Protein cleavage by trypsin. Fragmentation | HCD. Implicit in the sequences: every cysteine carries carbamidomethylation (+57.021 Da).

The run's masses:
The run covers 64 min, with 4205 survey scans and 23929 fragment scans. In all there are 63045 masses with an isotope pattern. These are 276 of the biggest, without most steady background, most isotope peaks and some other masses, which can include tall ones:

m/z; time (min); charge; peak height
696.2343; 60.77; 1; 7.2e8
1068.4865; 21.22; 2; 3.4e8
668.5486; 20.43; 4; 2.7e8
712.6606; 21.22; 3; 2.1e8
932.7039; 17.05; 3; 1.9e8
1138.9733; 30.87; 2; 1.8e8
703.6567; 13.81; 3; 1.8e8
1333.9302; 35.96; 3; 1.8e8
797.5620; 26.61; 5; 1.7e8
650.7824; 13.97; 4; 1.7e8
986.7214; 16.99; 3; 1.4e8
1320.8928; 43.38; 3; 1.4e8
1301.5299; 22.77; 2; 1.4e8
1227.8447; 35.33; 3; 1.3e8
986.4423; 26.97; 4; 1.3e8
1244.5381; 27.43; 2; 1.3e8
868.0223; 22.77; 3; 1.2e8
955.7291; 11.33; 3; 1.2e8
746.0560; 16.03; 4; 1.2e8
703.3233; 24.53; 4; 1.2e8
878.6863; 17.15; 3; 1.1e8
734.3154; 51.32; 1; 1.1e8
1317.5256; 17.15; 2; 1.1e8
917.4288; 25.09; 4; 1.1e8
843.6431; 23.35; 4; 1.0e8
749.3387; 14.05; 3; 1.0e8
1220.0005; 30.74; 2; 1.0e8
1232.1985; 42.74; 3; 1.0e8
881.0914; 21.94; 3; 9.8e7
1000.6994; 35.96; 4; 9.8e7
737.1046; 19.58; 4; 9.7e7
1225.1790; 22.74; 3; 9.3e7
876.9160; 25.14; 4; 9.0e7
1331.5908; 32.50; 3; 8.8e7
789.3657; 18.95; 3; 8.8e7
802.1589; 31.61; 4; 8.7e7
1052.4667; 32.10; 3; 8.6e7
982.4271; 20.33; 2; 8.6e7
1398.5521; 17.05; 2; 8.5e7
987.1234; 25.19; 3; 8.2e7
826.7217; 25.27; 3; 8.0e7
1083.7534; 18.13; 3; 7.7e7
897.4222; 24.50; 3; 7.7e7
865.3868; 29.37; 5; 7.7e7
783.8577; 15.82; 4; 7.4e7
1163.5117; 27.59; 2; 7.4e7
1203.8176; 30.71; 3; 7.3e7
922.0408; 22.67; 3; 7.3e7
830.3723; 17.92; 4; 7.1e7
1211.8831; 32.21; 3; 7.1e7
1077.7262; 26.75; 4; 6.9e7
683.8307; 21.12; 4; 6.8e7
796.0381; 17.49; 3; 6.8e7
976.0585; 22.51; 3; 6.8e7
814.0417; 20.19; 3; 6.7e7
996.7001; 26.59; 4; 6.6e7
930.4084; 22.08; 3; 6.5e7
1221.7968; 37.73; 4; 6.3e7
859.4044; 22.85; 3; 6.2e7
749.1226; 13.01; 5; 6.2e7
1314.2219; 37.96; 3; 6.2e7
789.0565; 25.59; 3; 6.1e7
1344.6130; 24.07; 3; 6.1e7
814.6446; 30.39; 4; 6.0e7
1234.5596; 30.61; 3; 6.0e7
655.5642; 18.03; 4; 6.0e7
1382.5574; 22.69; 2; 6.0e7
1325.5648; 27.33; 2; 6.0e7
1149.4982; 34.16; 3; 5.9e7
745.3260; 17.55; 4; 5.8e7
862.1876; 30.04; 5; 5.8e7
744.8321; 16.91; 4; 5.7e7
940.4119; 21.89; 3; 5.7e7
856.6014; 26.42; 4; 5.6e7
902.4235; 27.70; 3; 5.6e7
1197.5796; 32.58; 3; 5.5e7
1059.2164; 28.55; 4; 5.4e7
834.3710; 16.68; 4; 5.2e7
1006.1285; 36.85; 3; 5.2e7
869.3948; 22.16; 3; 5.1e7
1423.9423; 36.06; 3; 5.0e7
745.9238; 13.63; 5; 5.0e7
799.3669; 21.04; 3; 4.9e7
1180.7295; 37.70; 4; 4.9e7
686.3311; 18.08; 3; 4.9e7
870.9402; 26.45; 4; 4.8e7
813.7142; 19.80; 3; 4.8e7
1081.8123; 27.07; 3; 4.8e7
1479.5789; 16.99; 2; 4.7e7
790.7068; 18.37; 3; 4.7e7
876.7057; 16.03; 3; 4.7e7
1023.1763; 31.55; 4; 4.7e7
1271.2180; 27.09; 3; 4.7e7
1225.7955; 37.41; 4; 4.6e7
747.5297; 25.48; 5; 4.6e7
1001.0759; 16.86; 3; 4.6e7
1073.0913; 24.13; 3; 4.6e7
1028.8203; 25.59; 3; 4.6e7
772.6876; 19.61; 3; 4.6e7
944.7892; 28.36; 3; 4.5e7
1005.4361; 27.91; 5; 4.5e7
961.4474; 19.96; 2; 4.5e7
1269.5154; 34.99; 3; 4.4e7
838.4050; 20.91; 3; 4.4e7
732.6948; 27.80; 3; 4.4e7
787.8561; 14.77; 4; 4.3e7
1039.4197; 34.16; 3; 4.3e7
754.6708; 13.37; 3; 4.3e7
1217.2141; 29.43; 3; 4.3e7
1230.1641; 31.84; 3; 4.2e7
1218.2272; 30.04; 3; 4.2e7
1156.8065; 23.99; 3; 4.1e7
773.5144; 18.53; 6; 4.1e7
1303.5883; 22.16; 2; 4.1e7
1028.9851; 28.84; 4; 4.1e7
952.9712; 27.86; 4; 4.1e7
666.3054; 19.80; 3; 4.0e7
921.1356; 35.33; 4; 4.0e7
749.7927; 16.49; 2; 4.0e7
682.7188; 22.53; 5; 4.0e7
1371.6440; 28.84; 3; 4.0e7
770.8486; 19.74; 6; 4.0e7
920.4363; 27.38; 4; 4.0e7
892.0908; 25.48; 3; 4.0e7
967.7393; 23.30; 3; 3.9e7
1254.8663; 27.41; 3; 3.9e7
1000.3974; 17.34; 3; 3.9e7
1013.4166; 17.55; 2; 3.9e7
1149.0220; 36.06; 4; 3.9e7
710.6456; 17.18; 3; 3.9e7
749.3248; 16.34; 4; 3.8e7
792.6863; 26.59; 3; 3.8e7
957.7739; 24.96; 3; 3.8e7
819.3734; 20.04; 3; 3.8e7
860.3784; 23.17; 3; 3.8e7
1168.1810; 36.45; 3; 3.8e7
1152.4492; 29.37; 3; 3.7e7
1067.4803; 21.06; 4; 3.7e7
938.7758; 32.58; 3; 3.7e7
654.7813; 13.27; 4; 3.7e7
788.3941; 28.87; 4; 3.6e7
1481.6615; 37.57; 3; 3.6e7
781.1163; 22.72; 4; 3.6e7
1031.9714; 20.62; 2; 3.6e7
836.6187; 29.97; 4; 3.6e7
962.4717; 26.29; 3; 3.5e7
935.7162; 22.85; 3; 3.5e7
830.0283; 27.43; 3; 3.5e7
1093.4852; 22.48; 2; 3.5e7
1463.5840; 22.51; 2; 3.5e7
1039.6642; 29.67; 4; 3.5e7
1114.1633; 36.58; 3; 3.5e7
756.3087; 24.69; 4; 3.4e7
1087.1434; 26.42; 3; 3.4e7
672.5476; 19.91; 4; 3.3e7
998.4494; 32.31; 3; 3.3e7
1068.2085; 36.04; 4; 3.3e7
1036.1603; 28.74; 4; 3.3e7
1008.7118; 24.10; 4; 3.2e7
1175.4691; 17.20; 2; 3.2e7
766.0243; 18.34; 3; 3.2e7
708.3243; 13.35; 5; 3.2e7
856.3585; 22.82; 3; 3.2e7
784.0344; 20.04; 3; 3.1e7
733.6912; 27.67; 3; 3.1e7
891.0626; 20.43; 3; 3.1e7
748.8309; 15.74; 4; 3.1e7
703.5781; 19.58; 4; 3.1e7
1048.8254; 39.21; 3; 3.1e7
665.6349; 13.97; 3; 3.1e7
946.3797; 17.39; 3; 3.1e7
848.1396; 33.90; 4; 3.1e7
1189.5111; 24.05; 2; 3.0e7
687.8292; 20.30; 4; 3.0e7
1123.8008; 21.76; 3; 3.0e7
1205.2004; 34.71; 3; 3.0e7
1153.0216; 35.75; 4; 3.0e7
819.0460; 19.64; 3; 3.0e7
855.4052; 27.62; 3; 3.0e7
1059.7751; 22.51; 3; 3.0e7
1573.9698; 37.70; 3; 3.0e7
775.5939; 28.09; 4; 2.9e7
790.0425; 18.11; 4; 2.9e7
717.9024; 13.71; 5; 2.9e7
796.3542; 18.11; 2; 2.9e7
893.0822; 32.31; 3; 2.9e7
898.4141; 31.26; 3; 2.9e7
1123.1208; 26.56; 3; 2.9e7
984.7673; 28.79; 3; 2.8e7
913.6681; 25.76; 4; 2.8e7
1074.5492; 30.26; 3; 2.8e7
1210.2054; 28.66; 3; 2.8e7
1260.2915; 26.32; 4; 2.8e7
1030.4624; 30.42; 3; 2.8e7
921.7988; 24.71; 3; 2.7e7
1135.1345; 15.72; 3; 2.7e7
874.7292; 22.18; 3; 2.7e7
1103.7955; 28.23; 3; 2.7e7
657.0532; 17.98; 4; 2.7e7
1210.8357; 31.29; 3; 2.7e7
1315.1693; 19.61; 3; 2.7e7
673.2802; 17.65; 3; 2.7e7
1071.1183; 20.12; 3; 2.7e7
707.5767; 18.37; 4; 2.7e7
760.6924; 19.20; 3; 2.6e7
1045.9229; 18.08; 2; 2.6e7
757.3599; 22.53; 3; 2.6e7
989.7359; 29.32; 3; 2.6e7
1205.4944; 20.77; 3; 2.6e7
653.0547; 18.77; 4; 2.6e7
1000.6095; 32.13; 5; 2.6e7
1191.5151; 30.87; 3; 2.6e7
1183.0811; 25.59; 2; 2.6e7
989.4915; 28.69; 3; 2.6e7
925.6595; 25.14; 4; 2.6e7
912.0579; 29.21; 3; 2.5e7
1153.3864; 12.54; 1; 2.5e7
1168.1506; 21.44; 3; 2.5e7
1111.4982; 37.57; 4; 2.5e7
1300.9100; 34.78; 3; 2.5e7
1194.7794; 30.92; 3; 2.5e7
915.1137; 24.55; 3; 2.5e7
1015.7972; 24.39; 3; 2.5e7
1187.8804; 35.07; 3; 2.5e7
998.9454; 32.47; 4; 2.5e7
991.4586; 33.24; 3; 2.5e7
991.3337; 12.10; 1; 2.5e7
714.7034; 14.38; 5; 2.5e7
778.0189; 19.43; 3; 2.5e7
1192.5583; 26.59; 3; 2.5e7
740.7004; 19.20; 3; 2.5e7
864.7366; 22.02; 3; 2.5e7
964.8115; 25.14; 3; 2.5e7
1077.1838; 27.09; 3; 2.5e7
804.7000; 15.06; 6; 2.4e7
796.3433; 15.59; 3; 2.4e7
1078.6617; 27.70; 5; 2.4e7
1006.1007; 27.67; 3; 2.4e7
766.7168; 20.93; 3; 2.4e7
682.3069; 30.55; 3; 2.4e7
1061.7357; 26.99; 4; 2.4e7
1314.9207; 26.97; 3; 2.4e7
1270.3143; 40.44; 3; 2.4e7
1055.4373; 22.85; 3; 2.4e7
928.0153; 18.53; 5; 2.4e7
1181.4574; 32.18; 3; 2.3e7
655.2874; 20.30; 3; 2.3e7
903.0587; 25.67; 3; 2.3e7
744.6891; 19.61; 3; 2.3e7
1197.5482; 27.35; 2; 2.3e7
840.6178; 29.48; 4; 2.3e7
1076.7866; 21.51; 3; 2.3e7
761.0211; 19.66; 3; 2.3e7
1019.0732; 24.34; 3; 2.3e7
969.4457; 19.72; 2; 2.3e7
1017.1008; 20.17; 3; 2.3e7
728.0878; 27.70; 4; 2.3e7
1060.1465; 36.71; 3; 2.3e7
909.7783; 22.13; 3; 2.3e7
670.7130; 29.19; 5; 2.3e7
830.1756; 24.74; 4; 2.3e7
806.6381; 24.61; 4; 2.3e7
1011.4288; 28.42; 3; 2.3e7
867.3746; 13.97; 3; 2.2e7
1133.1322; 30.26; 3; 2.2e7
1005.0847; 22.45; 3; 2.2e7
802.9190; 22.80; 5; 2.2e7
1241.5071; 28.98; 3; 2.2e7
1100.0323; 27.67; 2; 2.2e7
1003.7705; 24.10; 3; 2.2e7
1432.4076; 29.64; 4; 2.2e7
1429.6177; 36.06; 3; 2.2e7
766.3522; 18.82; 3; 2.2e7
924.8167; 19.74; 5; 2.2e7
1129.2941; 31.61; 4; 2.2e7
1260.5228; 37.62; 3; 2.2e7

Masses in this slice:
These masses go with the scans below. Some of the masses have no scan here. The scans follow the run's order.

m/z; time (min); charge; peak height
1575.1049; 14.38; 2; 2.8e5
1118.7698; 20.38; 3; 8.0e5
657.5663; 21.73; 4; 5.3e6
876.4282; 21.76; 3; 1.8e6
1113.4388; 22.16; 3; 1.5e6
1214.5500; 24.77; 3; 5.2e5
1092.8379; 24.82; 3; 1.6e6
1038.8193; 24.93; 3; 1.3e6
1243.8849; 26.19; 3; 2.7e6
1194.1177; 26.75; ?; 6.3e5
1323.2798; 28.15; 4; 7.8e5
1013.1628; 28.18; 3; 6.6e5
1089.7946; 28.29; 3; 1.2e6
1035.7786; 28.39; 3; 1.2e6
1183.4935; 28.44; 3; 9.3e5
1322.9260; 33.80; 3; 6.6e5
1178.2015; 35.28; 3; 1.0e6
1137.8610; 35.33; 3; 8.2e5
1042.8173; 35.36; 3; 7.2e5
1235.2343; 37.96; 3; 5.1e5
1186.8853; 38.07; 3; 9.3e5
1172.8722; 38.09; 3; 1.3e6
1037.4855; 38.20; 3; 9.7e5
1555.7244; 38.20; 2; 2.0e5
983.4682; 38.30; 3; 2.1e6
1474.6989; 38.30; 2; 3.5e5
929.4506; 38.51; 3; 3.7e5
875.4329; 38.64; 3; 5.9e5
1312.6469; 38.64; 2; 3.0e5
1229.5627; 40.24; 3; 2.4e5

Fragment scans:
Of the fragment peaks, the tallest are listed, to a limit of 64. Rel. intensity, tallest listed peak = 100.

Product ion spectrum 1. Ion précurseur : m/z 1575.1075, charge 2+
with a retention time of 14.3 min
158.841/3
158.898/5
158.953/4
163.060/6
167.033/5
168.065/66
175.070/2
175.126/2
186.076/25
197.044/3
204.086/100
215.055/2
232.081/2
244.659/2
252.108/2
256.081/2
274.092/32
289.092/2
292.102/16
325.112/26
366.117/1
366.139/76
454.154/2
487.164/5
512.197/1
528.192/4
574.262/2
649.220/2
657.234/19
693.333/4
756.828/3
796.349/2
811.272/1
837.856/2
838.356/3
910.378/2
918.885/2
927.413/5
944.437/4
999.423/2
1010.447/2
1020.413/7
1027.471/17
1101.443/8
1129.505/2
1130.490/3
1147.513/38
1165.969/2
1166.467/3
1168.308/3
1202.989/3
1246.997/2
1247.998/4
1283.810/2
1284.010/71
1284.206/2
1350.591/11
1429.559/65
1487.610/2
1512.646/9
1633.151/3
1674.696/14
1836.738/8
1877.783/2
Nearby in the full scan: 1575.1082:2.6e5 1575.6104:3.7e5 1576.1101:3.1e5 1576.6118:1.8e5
Ion assignments: none
Best hit: no confident match

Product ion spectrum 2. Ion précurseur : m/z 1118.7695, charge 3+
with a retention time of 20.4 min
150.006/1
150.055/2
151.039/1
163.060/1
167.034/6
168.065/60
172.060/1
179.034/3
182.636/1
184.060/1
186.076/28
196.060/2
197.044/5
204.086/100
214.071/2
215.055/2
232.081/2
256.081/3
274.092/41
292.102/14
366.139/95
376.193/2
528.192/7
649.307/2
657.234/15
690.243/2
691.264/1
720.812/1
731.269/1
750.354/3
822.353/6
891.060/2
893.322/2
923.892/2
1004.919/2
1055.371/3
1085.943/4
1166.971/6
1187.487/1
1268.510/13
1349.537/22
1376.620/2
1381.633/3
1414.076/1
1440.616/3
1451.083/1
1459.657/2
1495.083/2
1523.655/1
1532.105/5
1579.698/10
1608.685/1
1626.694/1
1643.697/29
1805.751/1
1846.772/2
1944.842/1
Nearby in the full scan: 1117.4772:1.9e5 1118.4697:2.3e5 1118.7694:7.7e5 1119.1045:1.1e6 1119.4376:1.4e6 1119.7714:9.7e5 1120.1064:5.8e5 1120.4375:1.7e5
Ion assignments:
376.193  y3+ +NSR
649.307  y5+ +CI
750.354  y6+ +T
691.264  b7+
168.065  HexNAc-2H2O
186.076  HexNAc-H2O
204.086  HexNAc
274.092  NeuAc-H2O
292.102  NeuAc
366.139  HexHexNAc
528.192  Hex2HexNAc
657.234  HexHexNAcNeuAc
720.812  Y0++
822.353  Y1++
923.892  Y2++
1004.919  Y3++
1085.943  Y4++
1166.971  Y5++
1440.616  Y0+
1643.697  Y1+
1846.772  Y2+
Best hit: M[Oxidation]DGASN[Glycan:HexNAc4Hex5NeuAc1]VTCINSR (90%)

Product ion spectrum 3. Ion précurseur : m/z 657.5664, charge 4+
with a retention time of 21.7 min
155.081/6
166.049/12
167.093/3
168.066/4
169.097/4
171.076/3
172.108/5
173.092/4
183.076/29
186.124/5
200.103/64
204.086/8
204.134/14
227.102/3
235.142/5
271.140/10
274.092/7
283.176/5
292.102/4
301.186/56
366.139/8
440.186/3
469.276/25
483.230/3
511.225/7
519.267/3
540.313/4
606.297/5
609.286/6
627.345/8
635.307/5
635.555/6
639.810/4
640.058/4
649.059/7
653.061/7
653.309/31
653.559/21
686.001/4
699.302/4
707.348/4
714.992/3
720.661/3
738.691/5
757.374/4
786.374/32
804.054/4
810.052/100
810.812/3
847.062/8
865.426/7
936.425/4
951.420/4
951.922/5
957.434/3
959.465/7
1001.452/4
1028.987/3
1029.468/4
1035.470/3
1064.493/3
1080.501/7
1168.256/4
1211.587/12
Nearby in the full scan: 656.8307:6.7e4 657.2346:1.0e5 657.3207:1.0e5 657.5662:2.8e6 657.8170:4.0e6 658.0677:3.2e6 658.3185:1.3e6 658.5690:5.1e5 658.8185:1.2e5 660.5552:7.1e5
Ion assignments:
204.134  y2+ +GK
301.186  y3+ +P
469.276  y5+ +PA
235.142  y5++
540.313  y6+ +A
627.345  y7+ +S
1211.587  y13+
606.297  y13++
865.426  y18++
959.465  y20++ +ST
786.374  y25+++
810.052  y26+++ +A
639.810  y27++++ +Q
200.103  b2+ +AQ
271.140  b3+ +A
951.420  b20++
186.124  y2-H2O+
283.176  y3-H2O+
183.076  b2-NH3+
1035.470  b22-H2O++
172.108  a2+
653.061  prec-H2O++++
653.309  prec-NH3++++
155.081  int. PG
169.097  int. AP
227.102  int. PE
519.267  int. PNLGH
640.058  y27++++ isotope
653.559  prec-NH3++++ isotope
951.922  b20++ isotope
Best hit: AQASGSAHSTPNLGHPEDSGVSAPAPGK (90%)

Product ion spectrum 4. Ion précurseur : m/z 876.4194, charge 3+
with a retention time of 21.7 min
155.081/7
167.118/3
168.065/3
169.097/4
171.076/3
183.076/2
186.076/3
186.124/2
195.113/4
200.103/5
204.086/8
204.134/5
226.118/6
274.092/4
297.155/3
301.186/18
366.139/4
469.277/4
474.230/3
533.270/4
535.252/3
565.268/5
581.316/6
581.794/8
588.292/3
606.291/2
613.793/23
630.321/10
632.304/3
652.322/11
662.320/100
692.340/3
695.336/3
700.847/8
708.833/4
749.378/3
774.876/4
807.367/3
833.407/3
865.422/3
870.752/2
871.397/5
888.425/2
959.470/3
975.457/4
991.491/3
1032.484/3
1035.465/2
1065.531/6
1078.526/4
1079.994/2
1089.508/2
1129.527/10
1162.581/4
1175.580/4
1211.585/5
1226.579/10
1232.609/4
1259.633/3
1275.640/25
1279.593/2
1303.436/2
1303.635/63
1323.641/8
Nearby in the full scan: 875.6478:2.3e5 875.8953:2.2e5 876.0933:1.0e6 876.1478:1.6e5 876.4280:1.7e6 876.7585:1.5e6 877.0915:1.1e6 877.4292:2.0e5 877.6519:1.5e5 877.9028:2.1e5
The same neutral mass as scan 3, in a different charge state and at about the same time. The peaks in common include scan 3's b2+, y2+, y3+, y5+, y13+, y13++, y18++ and y20++.
Ion assignments:
204.134  y2+ +GK
301.186  y3+ +P
469.277  y5+ +PA
1211.585  y13+
606.291  y13++
865.422  y18++
959.470  y20++ +ST
200.103  b2+ +AQ
1279.593  b14+
708.833  b15++ +H
1079.994  b23++
186.124  y2-H2O+
183.076  b2-NH3+
1035.465  b22-H2O++
870.752  prec-NH3+++
Best hit: AQASGSAHSTPNLGHPEDSGVSAPAPGK (90%)

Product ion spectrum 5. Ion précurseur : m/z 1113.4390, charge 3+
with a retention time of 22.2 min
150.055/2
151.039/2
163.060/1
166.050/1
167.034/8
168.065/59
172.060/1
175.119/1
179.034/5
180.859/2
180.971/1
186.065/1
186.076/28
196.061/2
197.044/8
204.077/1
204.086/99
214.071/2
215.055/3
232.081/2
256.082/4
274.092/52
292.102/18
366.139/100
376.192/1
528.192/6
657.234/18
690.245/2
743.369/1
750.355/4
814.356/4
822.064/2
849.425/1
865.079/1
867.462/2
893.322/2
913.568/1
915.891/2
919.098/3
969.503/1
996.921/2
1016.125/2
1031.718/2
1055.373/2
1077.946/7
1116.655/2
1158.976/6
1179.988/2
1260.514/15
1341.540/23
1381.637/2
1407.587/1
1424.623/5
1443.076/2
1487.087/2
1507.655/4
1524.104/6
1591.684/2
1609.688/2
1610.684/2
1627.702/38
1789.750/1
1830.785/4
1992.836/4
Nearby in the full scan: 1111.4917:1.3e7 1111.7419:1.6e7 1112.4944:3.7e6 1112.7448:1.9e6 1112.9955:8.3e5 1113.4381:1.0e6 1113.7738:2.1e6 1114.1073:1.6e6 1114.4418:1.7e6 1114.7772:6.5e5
Ion assignments:
175.119  y1+ +R
376.192  y3+ +NS
750.355  y6+ +TCI
849.425  y7+ +V
168.065  HexNAc-2H2O
186.076  HexNAc-H2O
204.086  HexNAc
274.092  NeuAc-H2O
292.102  NeuAc
366.139  HexHexNAc
528.192  Hex2HexNAc
657.234  HexHexNAcNeuAc
996.921  Y2+Fuc++
1789.750  Y1+Fuc+
1992.836  Y2+Fuc+
Best hit: M[Oxidation]DGASN[Glycan:HexNAc4Hex4Fuc1NeuAc1]VTCINSR (90%)

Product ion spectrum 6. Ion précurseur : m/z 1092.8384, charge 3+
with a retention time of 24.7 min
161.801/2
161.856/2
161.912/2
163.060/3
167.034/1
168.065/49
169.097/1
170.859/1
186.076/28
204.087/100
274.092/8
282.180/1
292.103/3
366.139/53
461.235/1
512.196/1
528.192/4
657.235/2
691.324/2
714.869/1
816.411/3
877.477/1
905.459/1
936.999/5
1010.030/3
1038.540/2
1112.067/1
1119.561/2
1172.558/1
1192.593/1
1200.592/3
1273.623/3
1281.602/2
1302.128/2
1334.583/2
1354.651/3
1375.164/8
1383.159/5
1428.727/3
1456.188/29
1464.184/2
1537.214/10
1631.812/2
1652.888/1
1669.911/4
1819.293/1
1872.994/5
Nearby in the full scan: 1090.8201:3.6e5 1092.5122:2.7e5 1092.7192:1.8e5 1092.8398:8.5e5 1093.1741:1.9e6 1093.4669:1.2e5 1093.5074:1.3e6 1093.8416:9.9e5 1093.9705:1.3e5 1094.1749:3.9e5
Ion assignments:
461.235  y4+
691.324  y6+ +TE
905.459  y8+ +TI
1428.727  y13+
714.869  y13++
168.065  HexNAc-2H2O
186.076  HexNAc-H2O
204.087  HexNAc
366.139  HexHexNAc
512.196  HexHexNAcFuc
528.192  Hex2HexNAc
936.999  Y1++
1010.030  Y1+Fuc++
1038.540  Y2++
1119.561  Y3++
1200.592  Y4++
1669.911  Y0+
1872.994  Y1+
169.097  int. PA
282.180  int. IPA
Best hit: KIPAINQTITEANEK plus an N-glycan near 1607 Da; its composition is open (90%)

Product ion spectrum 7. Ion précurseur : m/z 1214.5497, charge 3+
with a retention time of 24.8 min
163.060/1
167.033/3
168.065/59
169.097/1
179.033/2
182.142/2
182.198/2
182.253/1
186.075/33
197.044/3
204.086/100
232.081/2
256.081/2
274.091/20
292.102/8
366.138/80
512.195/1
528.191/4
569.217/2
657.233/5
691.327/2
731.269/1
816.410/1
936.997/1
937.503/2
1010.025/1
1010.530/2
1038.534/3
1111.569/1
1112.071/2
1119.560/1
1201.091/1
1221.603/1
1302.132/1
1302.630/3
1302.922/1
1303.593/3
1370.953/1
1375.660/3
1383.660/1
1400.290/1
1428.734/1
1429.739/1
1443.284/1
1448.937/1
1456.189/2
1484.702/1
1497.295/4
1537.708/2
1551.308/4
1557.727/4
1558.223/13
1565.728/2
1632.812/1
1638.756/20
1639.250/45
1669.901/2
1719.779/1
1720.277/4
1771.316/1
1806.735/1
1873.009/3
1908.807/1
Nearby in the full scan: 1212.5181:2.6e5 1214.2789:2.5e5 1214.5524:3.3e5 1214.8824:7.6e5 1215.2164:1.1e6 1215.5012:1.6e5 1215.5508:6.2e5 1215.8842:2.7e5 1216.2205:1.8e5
Ion assignments: none
Best hit: not identified

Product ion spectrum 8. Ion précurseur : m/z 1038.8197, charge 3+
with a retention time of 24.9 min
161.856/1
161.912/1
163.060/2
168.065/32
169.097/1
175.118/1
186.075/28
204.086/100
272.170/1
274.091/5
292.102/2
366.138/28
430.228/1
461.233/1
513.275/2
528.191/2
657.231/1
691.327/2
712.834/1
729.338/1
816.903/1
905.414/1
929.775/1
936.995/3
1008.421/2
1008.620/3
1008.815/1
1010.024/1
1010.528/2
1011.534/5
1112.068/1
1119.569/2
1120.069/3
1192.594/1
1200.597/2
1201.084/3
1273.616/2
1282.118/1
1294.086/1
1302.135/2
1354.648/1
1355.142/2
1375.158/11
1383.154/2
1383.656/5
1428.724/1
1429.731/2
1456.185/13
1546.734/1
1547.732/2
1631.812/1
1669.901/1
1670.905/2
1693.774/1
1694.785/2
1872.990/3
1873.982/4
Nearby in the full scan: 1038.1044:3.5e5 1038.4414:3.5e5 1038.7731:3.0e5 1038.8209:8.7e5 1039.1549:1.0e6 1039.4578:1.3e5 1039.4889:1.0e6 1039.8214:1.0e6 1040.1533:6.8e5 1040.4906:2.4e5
Ion assignments:
461.233  y4+
691.327  y6+ +TE
1428.724  y13+
168.065  HexNAc-2H2O
186.075  HexNAc-H2O
204.086  HexNAc
366.138  HexHexNAc
528.191  Hex2HexNAc
936.995  Y1++
1010.024  Y1+Fuc++
1119.569  Y3++
1200.597  Y4++
1669.901  Y0+
1872.990  Y1+
169.097  int. PA
1010.528  Y1+Fuc++ isotope
1120.069  Y3++ isotope
1429.731  y13+ isotope
1670.905  Y0+ isotope
1873.982  Y1+ isotope
Best hit: KIPAINQTITEANEK with an N-glycan of about 1445 Da, composition not settled (90%)

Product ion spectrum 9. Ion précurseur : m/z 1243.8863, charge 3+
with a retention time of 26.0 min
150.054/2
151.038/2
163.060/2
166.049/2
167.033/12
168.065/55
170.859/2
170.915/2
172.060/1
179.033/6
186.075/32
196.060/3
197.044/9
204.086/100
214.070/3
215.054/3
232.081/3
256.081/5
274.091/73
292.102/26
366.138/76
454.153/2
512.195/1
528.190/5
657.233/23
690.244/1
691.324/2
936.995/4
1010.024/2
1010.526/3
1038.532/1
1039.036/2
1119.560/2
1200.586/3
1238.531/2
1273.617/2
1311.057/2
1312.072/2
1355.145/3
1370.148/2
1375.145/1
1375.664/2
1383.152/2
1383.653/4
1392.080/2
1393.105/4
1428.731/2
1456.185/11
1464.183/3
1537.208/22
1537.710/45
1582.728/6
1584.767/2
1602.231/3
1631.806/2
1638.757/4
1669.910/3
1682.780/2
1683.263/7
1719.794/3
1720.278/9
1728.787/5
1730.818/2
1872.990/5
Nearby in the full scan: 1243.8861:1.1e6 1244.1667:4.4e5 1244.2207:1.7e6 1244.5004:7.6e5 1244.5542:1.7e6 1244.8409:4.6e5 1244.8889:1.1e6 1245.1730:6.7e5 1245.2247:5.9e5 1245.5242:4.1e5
Ion assignments: none
Best hit: not identified

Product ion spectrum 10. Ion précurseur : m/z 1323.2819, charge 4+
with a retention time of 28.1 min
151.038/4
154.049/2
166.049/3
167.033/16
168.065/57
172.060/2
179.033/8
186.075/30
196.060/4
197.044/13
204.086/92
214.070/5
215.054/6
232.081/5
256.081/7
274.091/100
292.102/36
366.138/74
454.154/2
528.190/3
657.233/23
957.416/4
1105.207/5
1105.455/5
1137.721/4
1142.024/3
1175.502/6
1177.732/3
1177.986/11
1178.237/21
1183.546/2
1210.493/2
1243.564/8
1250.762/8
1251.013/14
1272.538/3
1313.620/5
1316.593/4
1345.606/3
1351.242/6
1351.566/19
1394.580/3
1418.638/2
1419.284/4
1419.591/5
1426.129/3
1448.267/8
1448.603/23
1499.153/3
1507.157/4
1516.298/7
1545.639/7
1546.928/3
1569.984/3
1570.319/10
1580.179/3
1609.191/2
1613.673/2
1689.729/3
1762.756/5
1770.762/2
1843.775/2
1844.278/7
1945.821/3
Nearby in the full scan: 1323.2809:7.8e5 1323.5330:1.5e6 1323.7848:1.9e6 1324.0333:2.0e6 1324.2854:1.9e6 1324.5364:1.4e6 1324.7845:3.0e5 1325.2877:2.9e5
Ion assignments: none
Best hit: unknown

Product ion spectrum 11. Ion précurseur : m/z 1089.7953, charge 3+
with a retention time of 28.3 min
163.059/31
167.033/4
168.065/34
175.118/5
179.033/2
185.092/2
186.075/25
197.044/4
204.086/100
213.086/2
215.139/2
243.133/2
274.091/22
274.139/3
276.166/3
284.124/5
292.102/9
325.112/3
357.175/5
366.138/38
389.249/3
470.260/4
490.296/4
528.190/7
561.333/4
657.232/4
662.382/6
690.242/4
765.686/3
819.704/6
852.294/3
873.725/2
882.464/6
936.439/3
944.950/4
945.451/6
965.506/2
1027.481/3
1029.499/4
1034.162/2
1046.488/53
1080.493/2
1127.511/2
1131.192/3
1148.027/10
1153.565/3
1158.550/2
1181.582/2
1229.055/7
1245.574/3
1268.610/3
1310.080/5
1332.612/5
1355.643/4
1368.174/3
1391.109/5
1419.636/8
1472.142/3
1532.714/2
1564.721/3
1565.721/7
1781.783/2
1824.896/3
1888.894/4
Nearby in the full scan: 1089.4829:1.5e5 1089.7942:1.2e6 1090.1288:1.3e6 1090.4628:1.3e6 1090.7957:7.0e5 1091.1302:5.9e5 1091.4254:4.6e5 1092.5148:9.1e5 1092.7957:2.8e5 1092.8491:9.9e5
Ion assignments:
175.118  y1+ +R
276.166  y2+ +T
389.249  y3+ +L
490.296  y4+ +T
561.333  y5+ +A
662.382  y6+ +T
882.464  y8+ +GY
1029.499  y9+ +M[Oxidation]
1158.550  y10+ +E
1245.574  y11+ +S
1332.612  y12+ +S
1419.636  y13+ +S
1532.714  y14+ +L
243.133  b2+ +LE
357.175  b3+ +N
470.260  b4+ +L
965.506  y9-CH4SO+
1181.582  y11-CH4SO+
1268.610  y12-CH4SO+
1355.643  y13-CH4SO+
215.139  a2+
168.065  HexNAc-2H2O
186.075  HexNAc-H2O
204.086  HexNAc
366.138  HexHexNAc
528.190  Hex2HexNAc
765.686  Y2+++
819.704  Y3+++
873.725  Y4+++
944.950  Y0++
1046.488  Y1++
1148.027  Y2++
1229.055  Y3++
1310.080  Y4++
1391.109  Y5++
1888.894  Y0+
274.139  int. TAT
945.451  Y0++ isotope
Best hit: LENLSSSEM[Oxidation]GYTATLTR with an N-glycan of about 1378 Da, composition not settled (90%)

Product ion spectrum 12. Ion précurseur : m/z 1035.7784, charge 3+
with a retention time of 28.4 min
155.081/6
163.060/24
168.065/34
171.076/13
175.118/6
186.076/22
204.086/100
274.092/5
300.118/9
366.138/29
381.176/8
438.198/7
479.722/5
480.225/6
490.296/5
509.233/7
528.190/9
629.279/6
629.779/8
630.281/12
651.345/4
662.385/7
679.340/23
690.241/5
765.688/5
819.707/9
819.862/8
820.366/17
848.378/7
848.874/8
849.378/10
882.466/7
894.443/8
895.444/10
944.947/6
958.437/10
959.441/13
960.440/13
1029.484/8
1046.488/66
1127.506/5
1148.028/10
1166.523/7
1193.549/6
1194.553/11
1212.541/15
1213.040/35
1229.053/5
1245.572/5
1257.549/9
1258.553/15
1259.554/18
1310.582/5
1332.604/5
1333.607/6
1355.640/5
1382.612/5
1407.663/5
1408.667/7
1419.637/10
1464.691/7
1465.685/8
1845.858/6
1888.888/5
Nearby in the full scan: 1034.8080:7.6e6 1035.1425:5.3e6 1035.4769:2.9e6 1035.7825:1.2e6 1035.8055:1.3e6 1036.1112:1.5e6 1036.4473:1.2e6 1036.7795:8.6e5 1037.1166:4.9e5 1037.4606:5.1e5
Ion assignments:
175.118  y1+ +R
490.296  y4+ +TLT
662.385  y6+ +TA
882.466  y8+ +GY
1245.572  y11+ +SEM[Oxidation]
1332.604  y12+ +S
1419.637  y13+ +S
1355.640  y13-CH4SO+
168.065  HexNAc-2H2O
186.076  HexNAc-H2O
204.086  HexNAc
366.138  HexHexNAc
528.190  Hex2HexNAc
765.688  Y2+++
819.707  Y3+++
944.947  Y0++
1046.488  Y1++
1148.028  Y2++
1229.053  Y3++
1888.888  Y0+
1333.607  y12+ isotope
Best hit: LENLSSSEM[Oxidation]GYTATLTR, glycosylated (about 1216 Da of glycan, composition uncertain) (90%)

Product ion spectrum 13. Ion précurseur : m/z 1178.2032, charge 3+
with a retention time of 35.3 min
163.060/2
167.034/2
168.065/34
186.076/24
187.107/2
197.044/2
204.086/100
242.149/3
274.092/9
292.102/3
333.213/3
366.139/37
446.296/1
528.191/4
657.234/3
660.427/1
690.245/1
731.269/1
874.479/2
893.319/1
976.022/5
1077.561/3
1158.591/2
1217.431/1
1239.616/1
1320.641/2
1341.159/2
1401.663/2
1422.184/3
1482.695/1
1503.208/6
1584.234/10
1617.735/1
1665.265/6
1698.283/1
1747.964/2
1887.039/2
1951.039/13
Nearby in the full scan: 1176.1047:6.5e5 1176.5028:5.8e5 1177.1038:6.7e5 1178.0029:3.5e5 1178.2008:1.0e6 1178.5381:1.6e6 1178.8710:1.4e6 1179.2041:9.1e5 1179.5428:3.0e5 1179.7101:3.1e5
Ion assignments:
333.213  y3+ +SVK
446.296  y4+ +L
660.427  y6+ +TL
242.149  b2+ +LQ
168.065  HexNAc-2H2O
186.076  HexNAc-H2O
204.086  HexNAc
366.139  HexHexNAc
528.191  Hex2HexNAc
874.479  Y0++
976.022  Y1++
1077.561  Y2++
1158.591  Y3++
1239.616  Y4++
1320.641  Y5++
1747.964  Y0+
1951.039  Y1+
187.107  int. SV
Best hit: LQLSNGNM[Oxidation]TLTLLSVK with an N-glycan of about 1785 Da, composition not settled (90%)

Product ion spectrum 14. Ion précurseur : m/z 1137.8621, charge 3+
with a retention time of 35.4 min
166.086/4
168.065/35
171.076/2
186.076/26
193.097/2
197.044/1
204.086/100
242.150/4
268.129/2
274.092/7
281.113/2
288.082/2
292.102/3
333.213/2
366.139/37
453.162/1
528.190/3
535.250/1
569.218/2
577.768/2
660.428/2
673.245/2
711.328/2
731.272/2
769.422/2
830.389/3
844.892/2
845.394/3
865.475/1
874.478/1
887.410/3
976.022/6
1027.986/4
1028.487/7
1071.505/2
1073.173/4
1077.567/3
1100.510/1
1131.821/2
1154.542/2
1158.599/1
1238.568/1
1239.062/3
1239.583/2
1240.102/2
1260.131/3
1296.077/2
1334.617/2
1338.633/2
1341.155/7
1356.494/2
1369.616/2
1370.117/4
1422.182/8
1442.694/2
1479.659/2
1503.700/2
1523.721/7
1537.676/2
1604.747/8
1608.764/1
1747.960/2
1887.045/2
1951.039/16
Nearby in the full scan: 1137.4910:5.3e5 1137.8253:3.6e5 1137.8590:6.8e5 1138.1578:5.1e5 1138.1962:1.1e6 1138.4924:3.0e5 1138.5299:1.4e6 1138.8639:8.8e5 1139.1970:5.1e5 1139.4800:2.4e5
Ion assignments:
333.213  y3+ +SVK
660.428  y6+ +TLL
242.150  b2+ +LQ
1071.505  b10-NH3+
168.065  HexNAc-2H2O
186.076  HexNAc-H2O
204.086  HexNAc
366.139  HexHexNAc
528.190  Hex2HexNAc
874.478  Y0++
976.022  Y1++
1077.567  Y2++
1158.599  Y3++
1747.960  Y0+
1951.039  Y1+
Best hit: LQLSNGNM[Oxidation]TLTLLSVK with an N-glycan of about 1664 Da, composition not settled (90%)

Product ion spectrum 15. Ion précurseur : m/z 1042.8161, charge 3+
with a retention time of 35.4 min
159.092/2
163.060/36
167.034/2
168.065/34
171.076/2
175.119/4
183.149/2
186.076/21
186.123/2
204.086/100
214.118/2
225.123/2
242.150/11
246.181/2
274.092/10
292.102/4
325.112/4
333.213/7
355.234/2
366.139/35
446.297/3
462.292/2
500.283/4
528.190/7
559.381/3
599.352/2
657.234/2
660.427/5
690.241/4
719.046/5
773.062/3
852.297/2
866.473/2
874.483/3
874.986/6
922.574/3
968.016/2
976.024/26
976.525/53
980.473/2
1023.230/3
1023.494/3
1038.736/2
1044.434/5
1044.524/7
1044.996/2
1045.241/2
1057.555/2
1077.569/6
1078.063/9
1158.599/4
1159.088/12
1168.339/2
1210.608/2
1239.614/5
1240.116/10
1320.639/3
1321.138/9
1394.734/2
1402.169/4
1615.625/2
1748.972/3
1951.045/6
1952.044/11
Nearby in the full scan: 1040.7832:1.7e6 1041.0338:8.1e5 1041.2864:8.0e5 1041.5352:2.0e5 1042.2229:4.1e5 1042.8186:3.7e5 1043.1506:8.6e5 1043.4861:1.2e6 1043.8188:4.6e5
Ion assignments:
246.181  y2+ +VK
333.213  y3+ +S
446.297  y4+ +L
559.381  y5+ +L
660.427  y6+ +T
242.150  b2+ +LQ
355.234  b3+ +L
225.123  b2-NH3+
168.065  HexNAc-2H2O
186.076  HexNAc-H2O
204.086  HexNAc
366.139  HexHexNAc
528.190  Hex2HexNAc
874.483  Y0++
976.024  Y1++
1077.569  Y2++
1158.599  Y3++
1239.614  Y4++
1320.639  Y5++
1951.045  Y1+
874.986  Y0++ isotope
976.525  Y1++ isotope
1078.063  Y2++ isotope
1240.116  Y4++ isotope
1321.138  Y5++ isotope
1952.044  Y1+ isotope
Best hit: LQLSNGNM[Oxidation]TLTLLSVK carrying about 1378 Da of N-glycan of unsettled composition (90%)

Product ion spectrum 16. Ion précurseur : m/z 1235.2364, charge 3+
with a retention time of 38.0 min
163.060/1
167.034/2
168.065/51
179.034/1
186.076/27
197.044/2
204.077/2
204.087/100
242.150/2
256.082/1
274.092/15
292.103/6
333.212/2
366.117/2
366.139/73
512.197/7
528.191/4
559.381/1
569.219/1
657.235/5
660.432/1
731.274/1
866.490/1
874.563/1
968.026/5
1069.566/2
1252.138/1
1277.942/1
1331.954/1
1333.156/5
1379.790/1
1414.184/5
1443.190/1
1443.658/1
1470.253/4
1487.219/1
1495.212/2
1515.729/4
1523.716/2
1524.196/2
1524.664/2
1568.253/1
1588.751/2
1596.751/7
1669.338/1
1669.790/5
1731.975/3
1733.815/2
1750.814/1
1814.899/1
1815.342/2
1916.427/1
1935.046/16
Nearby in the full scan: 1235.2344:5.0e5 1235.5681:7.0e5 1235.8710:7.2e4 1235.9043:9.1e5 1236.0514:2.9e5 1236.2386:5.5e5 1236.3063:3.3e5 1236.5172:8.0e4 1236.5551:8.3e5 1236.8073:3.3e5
Ion assignments:
333.212  y3+ +SVK
559.381  y5+ +LL
660.432  y6+ +T
874.563  y8+ +TL
242.150  b2+ +LQ
168.065  HexNAc-2H2O
186.076  HexNAc-H2O
204.087  HexNAc
366.139  HexHexNAc
512.197  HexHexNAcFuc
528.191  Hex2HexNAc
866.490  Y0++
968.026  Y1++
1069.566  Y2++
1731.975  Y0+
1935.046  Y1+
Best hit: LQLSNGNMTLTLLSVK with an N-glycan of about 1972 Da, composition not settled (90%)

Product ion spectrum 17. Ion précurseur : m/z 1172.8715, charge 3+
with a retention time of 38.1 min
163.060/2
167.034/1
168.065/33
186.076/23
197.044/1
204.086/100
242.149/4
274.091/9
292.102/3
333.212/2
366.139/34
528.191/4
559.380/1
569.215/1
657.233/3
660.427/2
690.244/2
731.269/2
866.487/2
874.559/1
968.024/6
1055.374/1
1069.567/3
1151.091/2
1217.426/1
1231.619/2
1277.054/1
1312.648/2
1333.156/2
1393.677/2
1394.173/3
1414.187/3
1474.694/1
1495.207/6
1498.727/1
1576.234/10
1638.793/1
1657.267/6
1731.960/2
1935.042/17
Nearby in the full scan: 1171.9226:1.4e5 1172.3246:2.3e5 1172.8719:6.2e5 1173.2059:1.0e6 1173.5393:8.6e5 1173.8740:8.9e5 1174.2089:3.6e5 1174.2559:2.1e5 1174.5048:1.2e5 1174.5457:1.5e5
Ion assignments:
333.212  y3+ +SVK
559.380  y5+ +LL
660.427  y6+ +T
874.559  y8+ +TL
242.149  b2+ +LQ
168.065  HexNAc-2H2O
186.076  HexNAc-H2O
204.086  HexNAc
366.139  HexHexNAc
528.191  Hex2HexNAc
866.487  Y0++
968.024  Y1++
1069.567  Y2++
1231.619  Y4++
1312.648  Y5++
1731.960  Y0+
1935.042  Y1+
Best hit: LQLSNGNMTLTLLSVK, glycosylated (about 1785 Da of glycan, composition uncertain) (90%)

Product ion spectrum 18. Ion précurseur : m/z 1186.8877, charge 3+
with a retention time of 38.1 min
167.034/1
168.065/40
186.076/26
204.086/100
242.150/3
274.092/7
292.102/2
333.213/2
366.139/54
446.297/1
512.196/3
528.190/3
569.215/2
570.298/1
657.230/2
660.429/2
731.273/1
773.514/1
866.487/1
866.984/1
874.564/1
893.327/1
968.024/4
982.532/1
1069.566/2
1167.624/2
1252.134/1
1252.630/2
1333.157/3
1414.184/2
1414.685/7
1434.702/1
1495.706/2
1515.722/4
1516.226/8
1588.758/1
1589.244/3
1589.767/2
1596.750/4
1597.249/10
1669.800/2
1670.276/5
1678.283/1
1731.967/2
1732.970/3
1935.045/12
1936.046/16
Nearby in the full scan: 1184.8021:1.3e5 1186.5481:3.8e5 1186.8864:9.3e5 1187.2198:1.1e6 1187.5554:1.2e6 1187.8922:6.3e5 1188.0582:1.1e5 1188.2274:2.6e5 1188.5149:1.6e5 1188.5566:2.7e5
Ion assignments:
333.213  y3+ +SVK
446.297  y4+ +L
660.429  y6+ +TL
773.514  y7+ +L
874.564  y8+ +T
242.150  b2+ +LQ
168.065  HexNAc-2H2O
186.076  HexNAc-H2O
204.086  HexNAc
366.139  HexHexNAc
528.190  Hex2HexNAc
866.487  Y0++
968.024  Y1++
1069.566  Y2++
1731.967  Y0+
1935.045  Y1+
866.984  Y0++ isotope
1732.970  Y0+ isotope
1936.046  Y1+ isotope
Best hit: LQLSNGNMTLTLLSVK carrying about 1826 Da of N-glycan of unsettled composition, taking the precursor as the M+1 isotope peak (90%)

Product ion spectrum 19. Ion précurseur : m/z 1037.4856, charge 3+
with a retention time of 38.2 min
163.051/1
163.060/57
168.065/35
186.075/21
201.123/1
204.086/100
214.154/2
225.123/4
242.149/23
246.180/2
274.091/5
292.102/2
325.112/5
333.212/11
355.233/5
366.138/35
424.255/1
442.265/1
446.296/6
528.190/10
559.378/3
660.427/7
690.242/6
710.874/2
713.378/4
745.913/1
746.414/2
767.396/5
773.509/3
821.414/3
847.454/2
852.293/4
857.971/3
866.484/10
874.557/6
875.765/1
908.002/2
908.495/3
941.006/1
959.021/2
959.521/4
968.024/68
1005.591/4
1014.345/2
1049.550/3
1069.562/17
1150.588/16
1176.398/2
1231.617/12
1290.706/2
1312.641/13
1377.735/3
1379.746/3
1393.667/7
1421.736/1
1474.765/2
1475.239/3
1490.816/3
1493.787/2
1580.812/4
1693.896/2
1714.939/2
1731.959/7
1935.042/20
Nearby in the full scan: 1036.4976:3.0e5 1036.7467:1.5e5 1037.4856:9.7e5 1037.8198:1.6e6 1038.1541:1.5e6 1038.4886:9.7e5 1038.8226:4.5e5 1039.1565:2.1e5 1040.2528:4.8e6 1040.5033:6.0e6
Ion assignments:
246.180  y2+ +VK
333.212  y3+ +S
446.296  y4+ +L
559.378  y5+ +L
660.427  y6+ +T
773.509  y7+ +L
874.557  y8+ +T
1005.591  y9+ +M
1290.706  y12+ +NGN
1377.735  y13+ +S
1490.816  y14+ +L
745.913  y14++
242.149  b2+ +LQ
355.233  b3+ +L
442.265  b4+ +S
225.123  b2-NH3+
424.255  b4-H2O+
214.154  a2+
168.065  HexNAc-2H2O
186.075  HexNAc-H2O
204.086  HexNAc
366.138  HexHexNAc
528.190  Hex2HexNAc
713.378  Y2+++
767.396  Y3+++
821.414  Y4+++
866.484  Y0++
968.024  Y1++
1069.562  Y2++
1150.588  Y3++
1231.617  Y4++
1312.641  Y5++
1731.959  Y0+
1935.042  Y1+
201.123  int. LS
746.414  y14++ isotope
Best hit: LQLSNGNMTLTLLSVK with an N-glycan of about 1378 Da, composition not settled (90%)

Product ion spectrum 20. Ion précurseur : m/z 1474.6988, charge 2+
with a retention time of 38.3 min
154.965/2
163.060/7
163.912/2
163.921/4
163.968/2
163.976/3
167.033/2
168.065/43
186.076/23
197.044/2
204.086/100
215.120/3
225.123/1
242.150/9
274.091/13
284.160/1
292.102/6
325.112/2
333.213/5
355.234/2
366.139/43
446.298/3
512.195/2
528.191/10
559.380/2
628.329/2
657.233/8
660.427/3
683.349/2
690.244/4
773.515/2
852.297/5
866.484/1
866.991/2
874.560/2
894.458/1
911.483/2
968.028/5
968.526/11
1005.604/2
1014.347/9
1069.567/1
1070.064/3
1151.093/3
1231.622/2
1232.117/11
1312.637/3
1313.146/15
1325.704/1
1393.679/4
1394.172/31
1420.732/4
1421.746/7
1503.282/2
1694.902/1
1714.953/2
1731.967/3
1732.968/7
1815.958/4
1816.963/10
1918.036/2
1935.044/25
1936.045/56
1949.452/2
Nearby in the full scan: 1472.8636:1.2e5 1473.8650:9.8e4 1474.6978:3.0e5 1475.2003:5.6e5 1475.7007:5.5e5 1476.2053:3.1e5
Ion assignments:
333.213  y3+ +SVK
446.298  y4+ +L
559.380  y5+ +L
660.427  y6+ +T
773.515  y7+ +L
874.560  y8+ +T
1005.604  y9+ +M
242.150  b2+ +LQ
355.234  b3+ +L
225.123  b2-NH3+
168.065  HexNAc-2H2O
186.076  HexNAc-H2O
204.086  HexNAc
366.139  HexHexNAc
528.191  Hex2HexNAc
866.484  Y0++
968.028  Y1++
1069.567  Y2++
1231.622  Y4++
1312.637  Y5++
1731.967  Y0+
1935.044  Y1+
866.991  Y0++ isotope
1070.064  Y2++ isotope
1936.045  Y1+ isotope
Best hit: LQLSNGNMTLTLLSVK plus an N-glycan near 1216 Da; its composition is open (90%)

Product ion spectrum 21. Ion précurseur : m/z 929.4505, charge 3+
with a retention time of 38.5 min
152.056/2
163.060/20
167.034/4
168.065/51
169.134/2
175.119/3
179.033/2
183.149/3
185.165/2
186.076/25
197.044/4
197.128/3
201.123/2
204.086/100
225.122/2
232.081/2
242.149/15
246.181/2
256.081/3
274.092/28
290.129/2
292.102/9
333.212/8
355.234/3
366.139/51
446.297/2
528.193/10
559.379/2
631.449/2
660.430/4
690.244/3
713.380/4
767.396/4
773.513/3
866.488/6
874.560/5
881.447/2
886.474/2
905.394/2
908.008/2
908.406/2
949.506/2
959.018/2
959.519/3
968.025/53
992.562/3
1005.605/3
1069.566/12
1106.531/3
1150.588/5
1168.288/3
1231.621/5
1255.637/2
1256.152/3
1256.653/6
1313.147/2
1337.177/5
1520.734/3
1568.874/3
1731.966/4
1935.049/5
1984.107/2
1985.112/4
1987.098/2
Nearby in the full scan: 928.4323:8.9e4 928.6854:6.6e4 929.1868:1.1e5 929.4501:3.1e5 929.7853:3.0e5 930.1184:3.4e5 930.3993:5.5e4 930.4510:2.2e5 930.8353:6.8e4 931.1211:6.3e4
Ion assignments:
246.181  y2+ +VK
333.212  y3+ +S
446.297  y4+ +L
559.379  y5+ +L
660.430  y6+ +T
773.513  y7+ +L
874.560  y8+ +T
1005.605  y9+ +M
242.149  b2+ +LQ
355.234  b3+ +L
225.122  b2-NH3+
168.065  HexNAc-2H2O
186.076  HexNAc-H2O
204.086  HexNAc
366.139  HexHexNAc
528.193  Hex2HexNAc
713.380  Y2+++
767.396  Y3+++
866.488  Y0++
968.025  Y1++
1069.566  Y2++
1150.588  Y3++
1231.621  Y4++
1731.966  Y0+
1935.049  Y1+
201.123  int. LS
Best hit: LQLSNGNMTLTLLSVK plus an N-glycan near 1054 Da; its composition is open (90%)

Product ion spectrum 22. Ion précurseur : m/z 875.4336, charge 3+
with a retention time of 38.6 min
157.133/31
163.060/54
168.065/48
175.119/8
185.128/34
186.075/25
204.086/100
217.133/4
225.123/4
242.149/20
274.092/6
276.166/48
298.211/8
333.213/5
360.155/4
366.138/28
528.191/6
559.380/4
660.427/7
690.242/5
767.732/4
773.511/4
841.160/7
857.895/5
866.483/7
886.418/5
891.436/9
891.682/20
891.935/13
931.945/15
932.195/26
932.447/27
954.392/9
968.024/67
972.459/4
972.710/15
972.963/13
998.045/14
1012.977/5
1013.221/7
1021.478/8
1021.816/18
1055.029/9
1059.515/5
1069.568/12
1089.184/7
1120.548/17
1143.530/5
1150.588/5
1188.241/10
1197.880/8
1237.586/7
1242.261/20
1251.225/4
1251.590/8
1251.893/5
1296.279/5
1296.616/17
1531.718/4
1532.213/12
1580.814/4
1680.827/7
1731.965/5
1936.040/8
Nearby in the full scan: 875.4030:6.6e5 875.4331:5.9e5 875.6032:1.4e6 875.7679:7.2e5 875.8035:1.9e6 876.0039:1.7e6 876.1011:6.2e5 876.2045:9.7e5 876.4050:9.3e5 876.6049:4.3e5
Ion assignments:
333.213  y3+ +SVK
559.380  y5+ +LL
660.427  y6+ +T
773.511  y7+ +L
242.149  b2+ +LQ
225.123  b2-NH3+
168.065  HexNAc-2H2O
186.075  HexNAc-H2O
204.086  HexNAc
366.138  HexHexNAc
528.191  Hex2HexNAc
866.483  Y0++
968.024  Y1++
1069.568  Y2++
1150.588  Y3++
1731.965  Y0+
Best hit: LQLSNGNMTLTLLSVK carrying about 892 Da of N-glycan of unsettled composition (90%)

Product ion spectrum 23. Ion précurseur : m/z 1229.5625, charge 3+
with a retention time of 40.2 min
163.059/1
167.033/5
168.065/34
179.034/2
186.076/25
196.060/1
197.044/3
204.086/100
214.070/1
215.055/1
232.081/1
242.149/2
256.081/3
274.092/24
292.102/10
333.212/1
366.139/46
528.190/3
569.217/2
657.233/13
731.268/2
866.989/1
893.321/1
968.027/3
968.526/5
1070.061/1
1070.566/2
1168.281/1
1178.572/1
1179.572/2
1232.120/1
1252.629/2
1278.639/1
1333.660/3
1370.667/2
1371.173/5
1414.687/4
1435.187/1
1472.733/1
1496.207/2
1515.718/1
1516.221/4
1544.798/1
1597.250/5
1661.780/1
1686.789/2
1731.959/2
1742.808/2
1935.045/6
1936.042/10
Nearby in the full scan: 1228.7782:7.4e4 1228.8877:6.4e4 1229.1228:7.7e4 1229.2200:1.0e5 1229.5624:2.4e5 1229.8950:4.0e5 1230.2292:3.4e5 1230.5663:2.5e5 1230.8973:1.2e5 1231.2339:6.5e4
Ion assignments: none
Best hit: none found

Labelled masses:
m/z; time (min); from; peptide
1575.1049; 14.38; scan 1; unknown
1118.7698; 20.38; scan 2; M[Oxidation]DGASN[Glycan:HexNAc4Hex5NeuAc1]VTCINSR
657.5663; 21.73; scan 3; AQASGSAHSTPNLGHPEDSGVSAPAPGK
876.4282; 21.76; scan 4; AQASGSAHSTPNLGHPEDSGVSAPAPGK
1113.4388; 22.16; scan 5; M[Oxidation]DGASN[Glycan:HexNAc4Hex4Fuc1NeuAc1]VTCINSR
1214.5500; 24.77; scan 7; unknown
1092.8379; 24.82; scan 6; KIPAINQTITEANEK plus an N-glycan near 1607 Da; its composition is open
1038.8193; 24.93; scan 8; KIPAINQTITEANEK carrying about 1445 Da of N-glycan of unsettled composition
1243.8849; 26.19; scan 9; unknown
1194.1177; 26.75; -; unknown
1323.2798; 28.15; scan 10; unknown
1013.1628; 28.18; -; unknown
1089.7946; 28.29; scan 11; LENLSSSEM[Oxidation]GYTATLTR, glycosylated (about 1378 Da of glycan, composition uncertain)
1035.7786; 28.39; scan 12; LENLSSSEM[Oxidation]GYTATLTR plus an N-glycan near 1216 Da; its composition is open
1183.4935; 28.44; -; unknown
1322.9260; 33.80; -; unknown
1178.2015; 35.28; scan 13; LQLSNGNM[Oxidation]TLTLLSVK carrying about 1785 Da of N-glycan of unsettled composition
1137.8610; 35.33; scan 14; LQLSNGNM[Oxidation]TLTLLSVK carrying about 1664 Da of N-glycan of unsettled composition
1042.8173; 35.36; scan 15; LQLSNGNM[Oxidation]TLTLLSVK carrying about 1378 Da of N-glycan of unsettled composition
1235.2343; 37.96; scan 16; LQLSNGNMTLTLLSVK plus an N-glycan near 1972 Da; its composition is open
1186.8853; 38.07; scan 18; LQLSNGNMTLTLLSVK carrying about 1826 Da of N-glycan of unsettled composition, taking the precursor as the M+1 isotope peak
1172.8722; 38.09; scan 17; LQLSNGNMTLTLLSVK plus an N-glycan near 1785 Da; its composition is open
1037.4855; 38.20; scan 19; LQLSNGNMTLTLLSVK carrying about 1378 Da of N-glycan of unsettled composition
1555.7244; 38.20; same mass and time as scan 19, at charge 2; LQLSNGNMTLTLLSVK carrying about 1378 Da of N-glycan of unsettled composition
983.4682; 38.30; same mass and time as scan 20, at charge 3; LQLSNGNMTLTLLSVK carrying about 1216 Da of N-glycan of unsettled composition
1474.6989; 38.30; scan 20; LQLSNGNMTLTLLSVK plus an N-glycan near 1216 Da; its composition is open
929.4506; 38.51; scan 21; LQLSNGNMTLTLLSVK carrying about 1054 Da of N-glycan of unsettled composition
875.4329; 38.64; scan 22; LQLSNGNMTLTLLSVK carrying about 892 Da of N-glycan of unsettled composition
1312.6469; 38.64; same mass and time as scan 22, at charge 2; LQLSNGNMTLTLLSVK, glycosylated (about 892 Da of glycan, composition uncertain)
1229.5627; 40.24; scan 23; unknown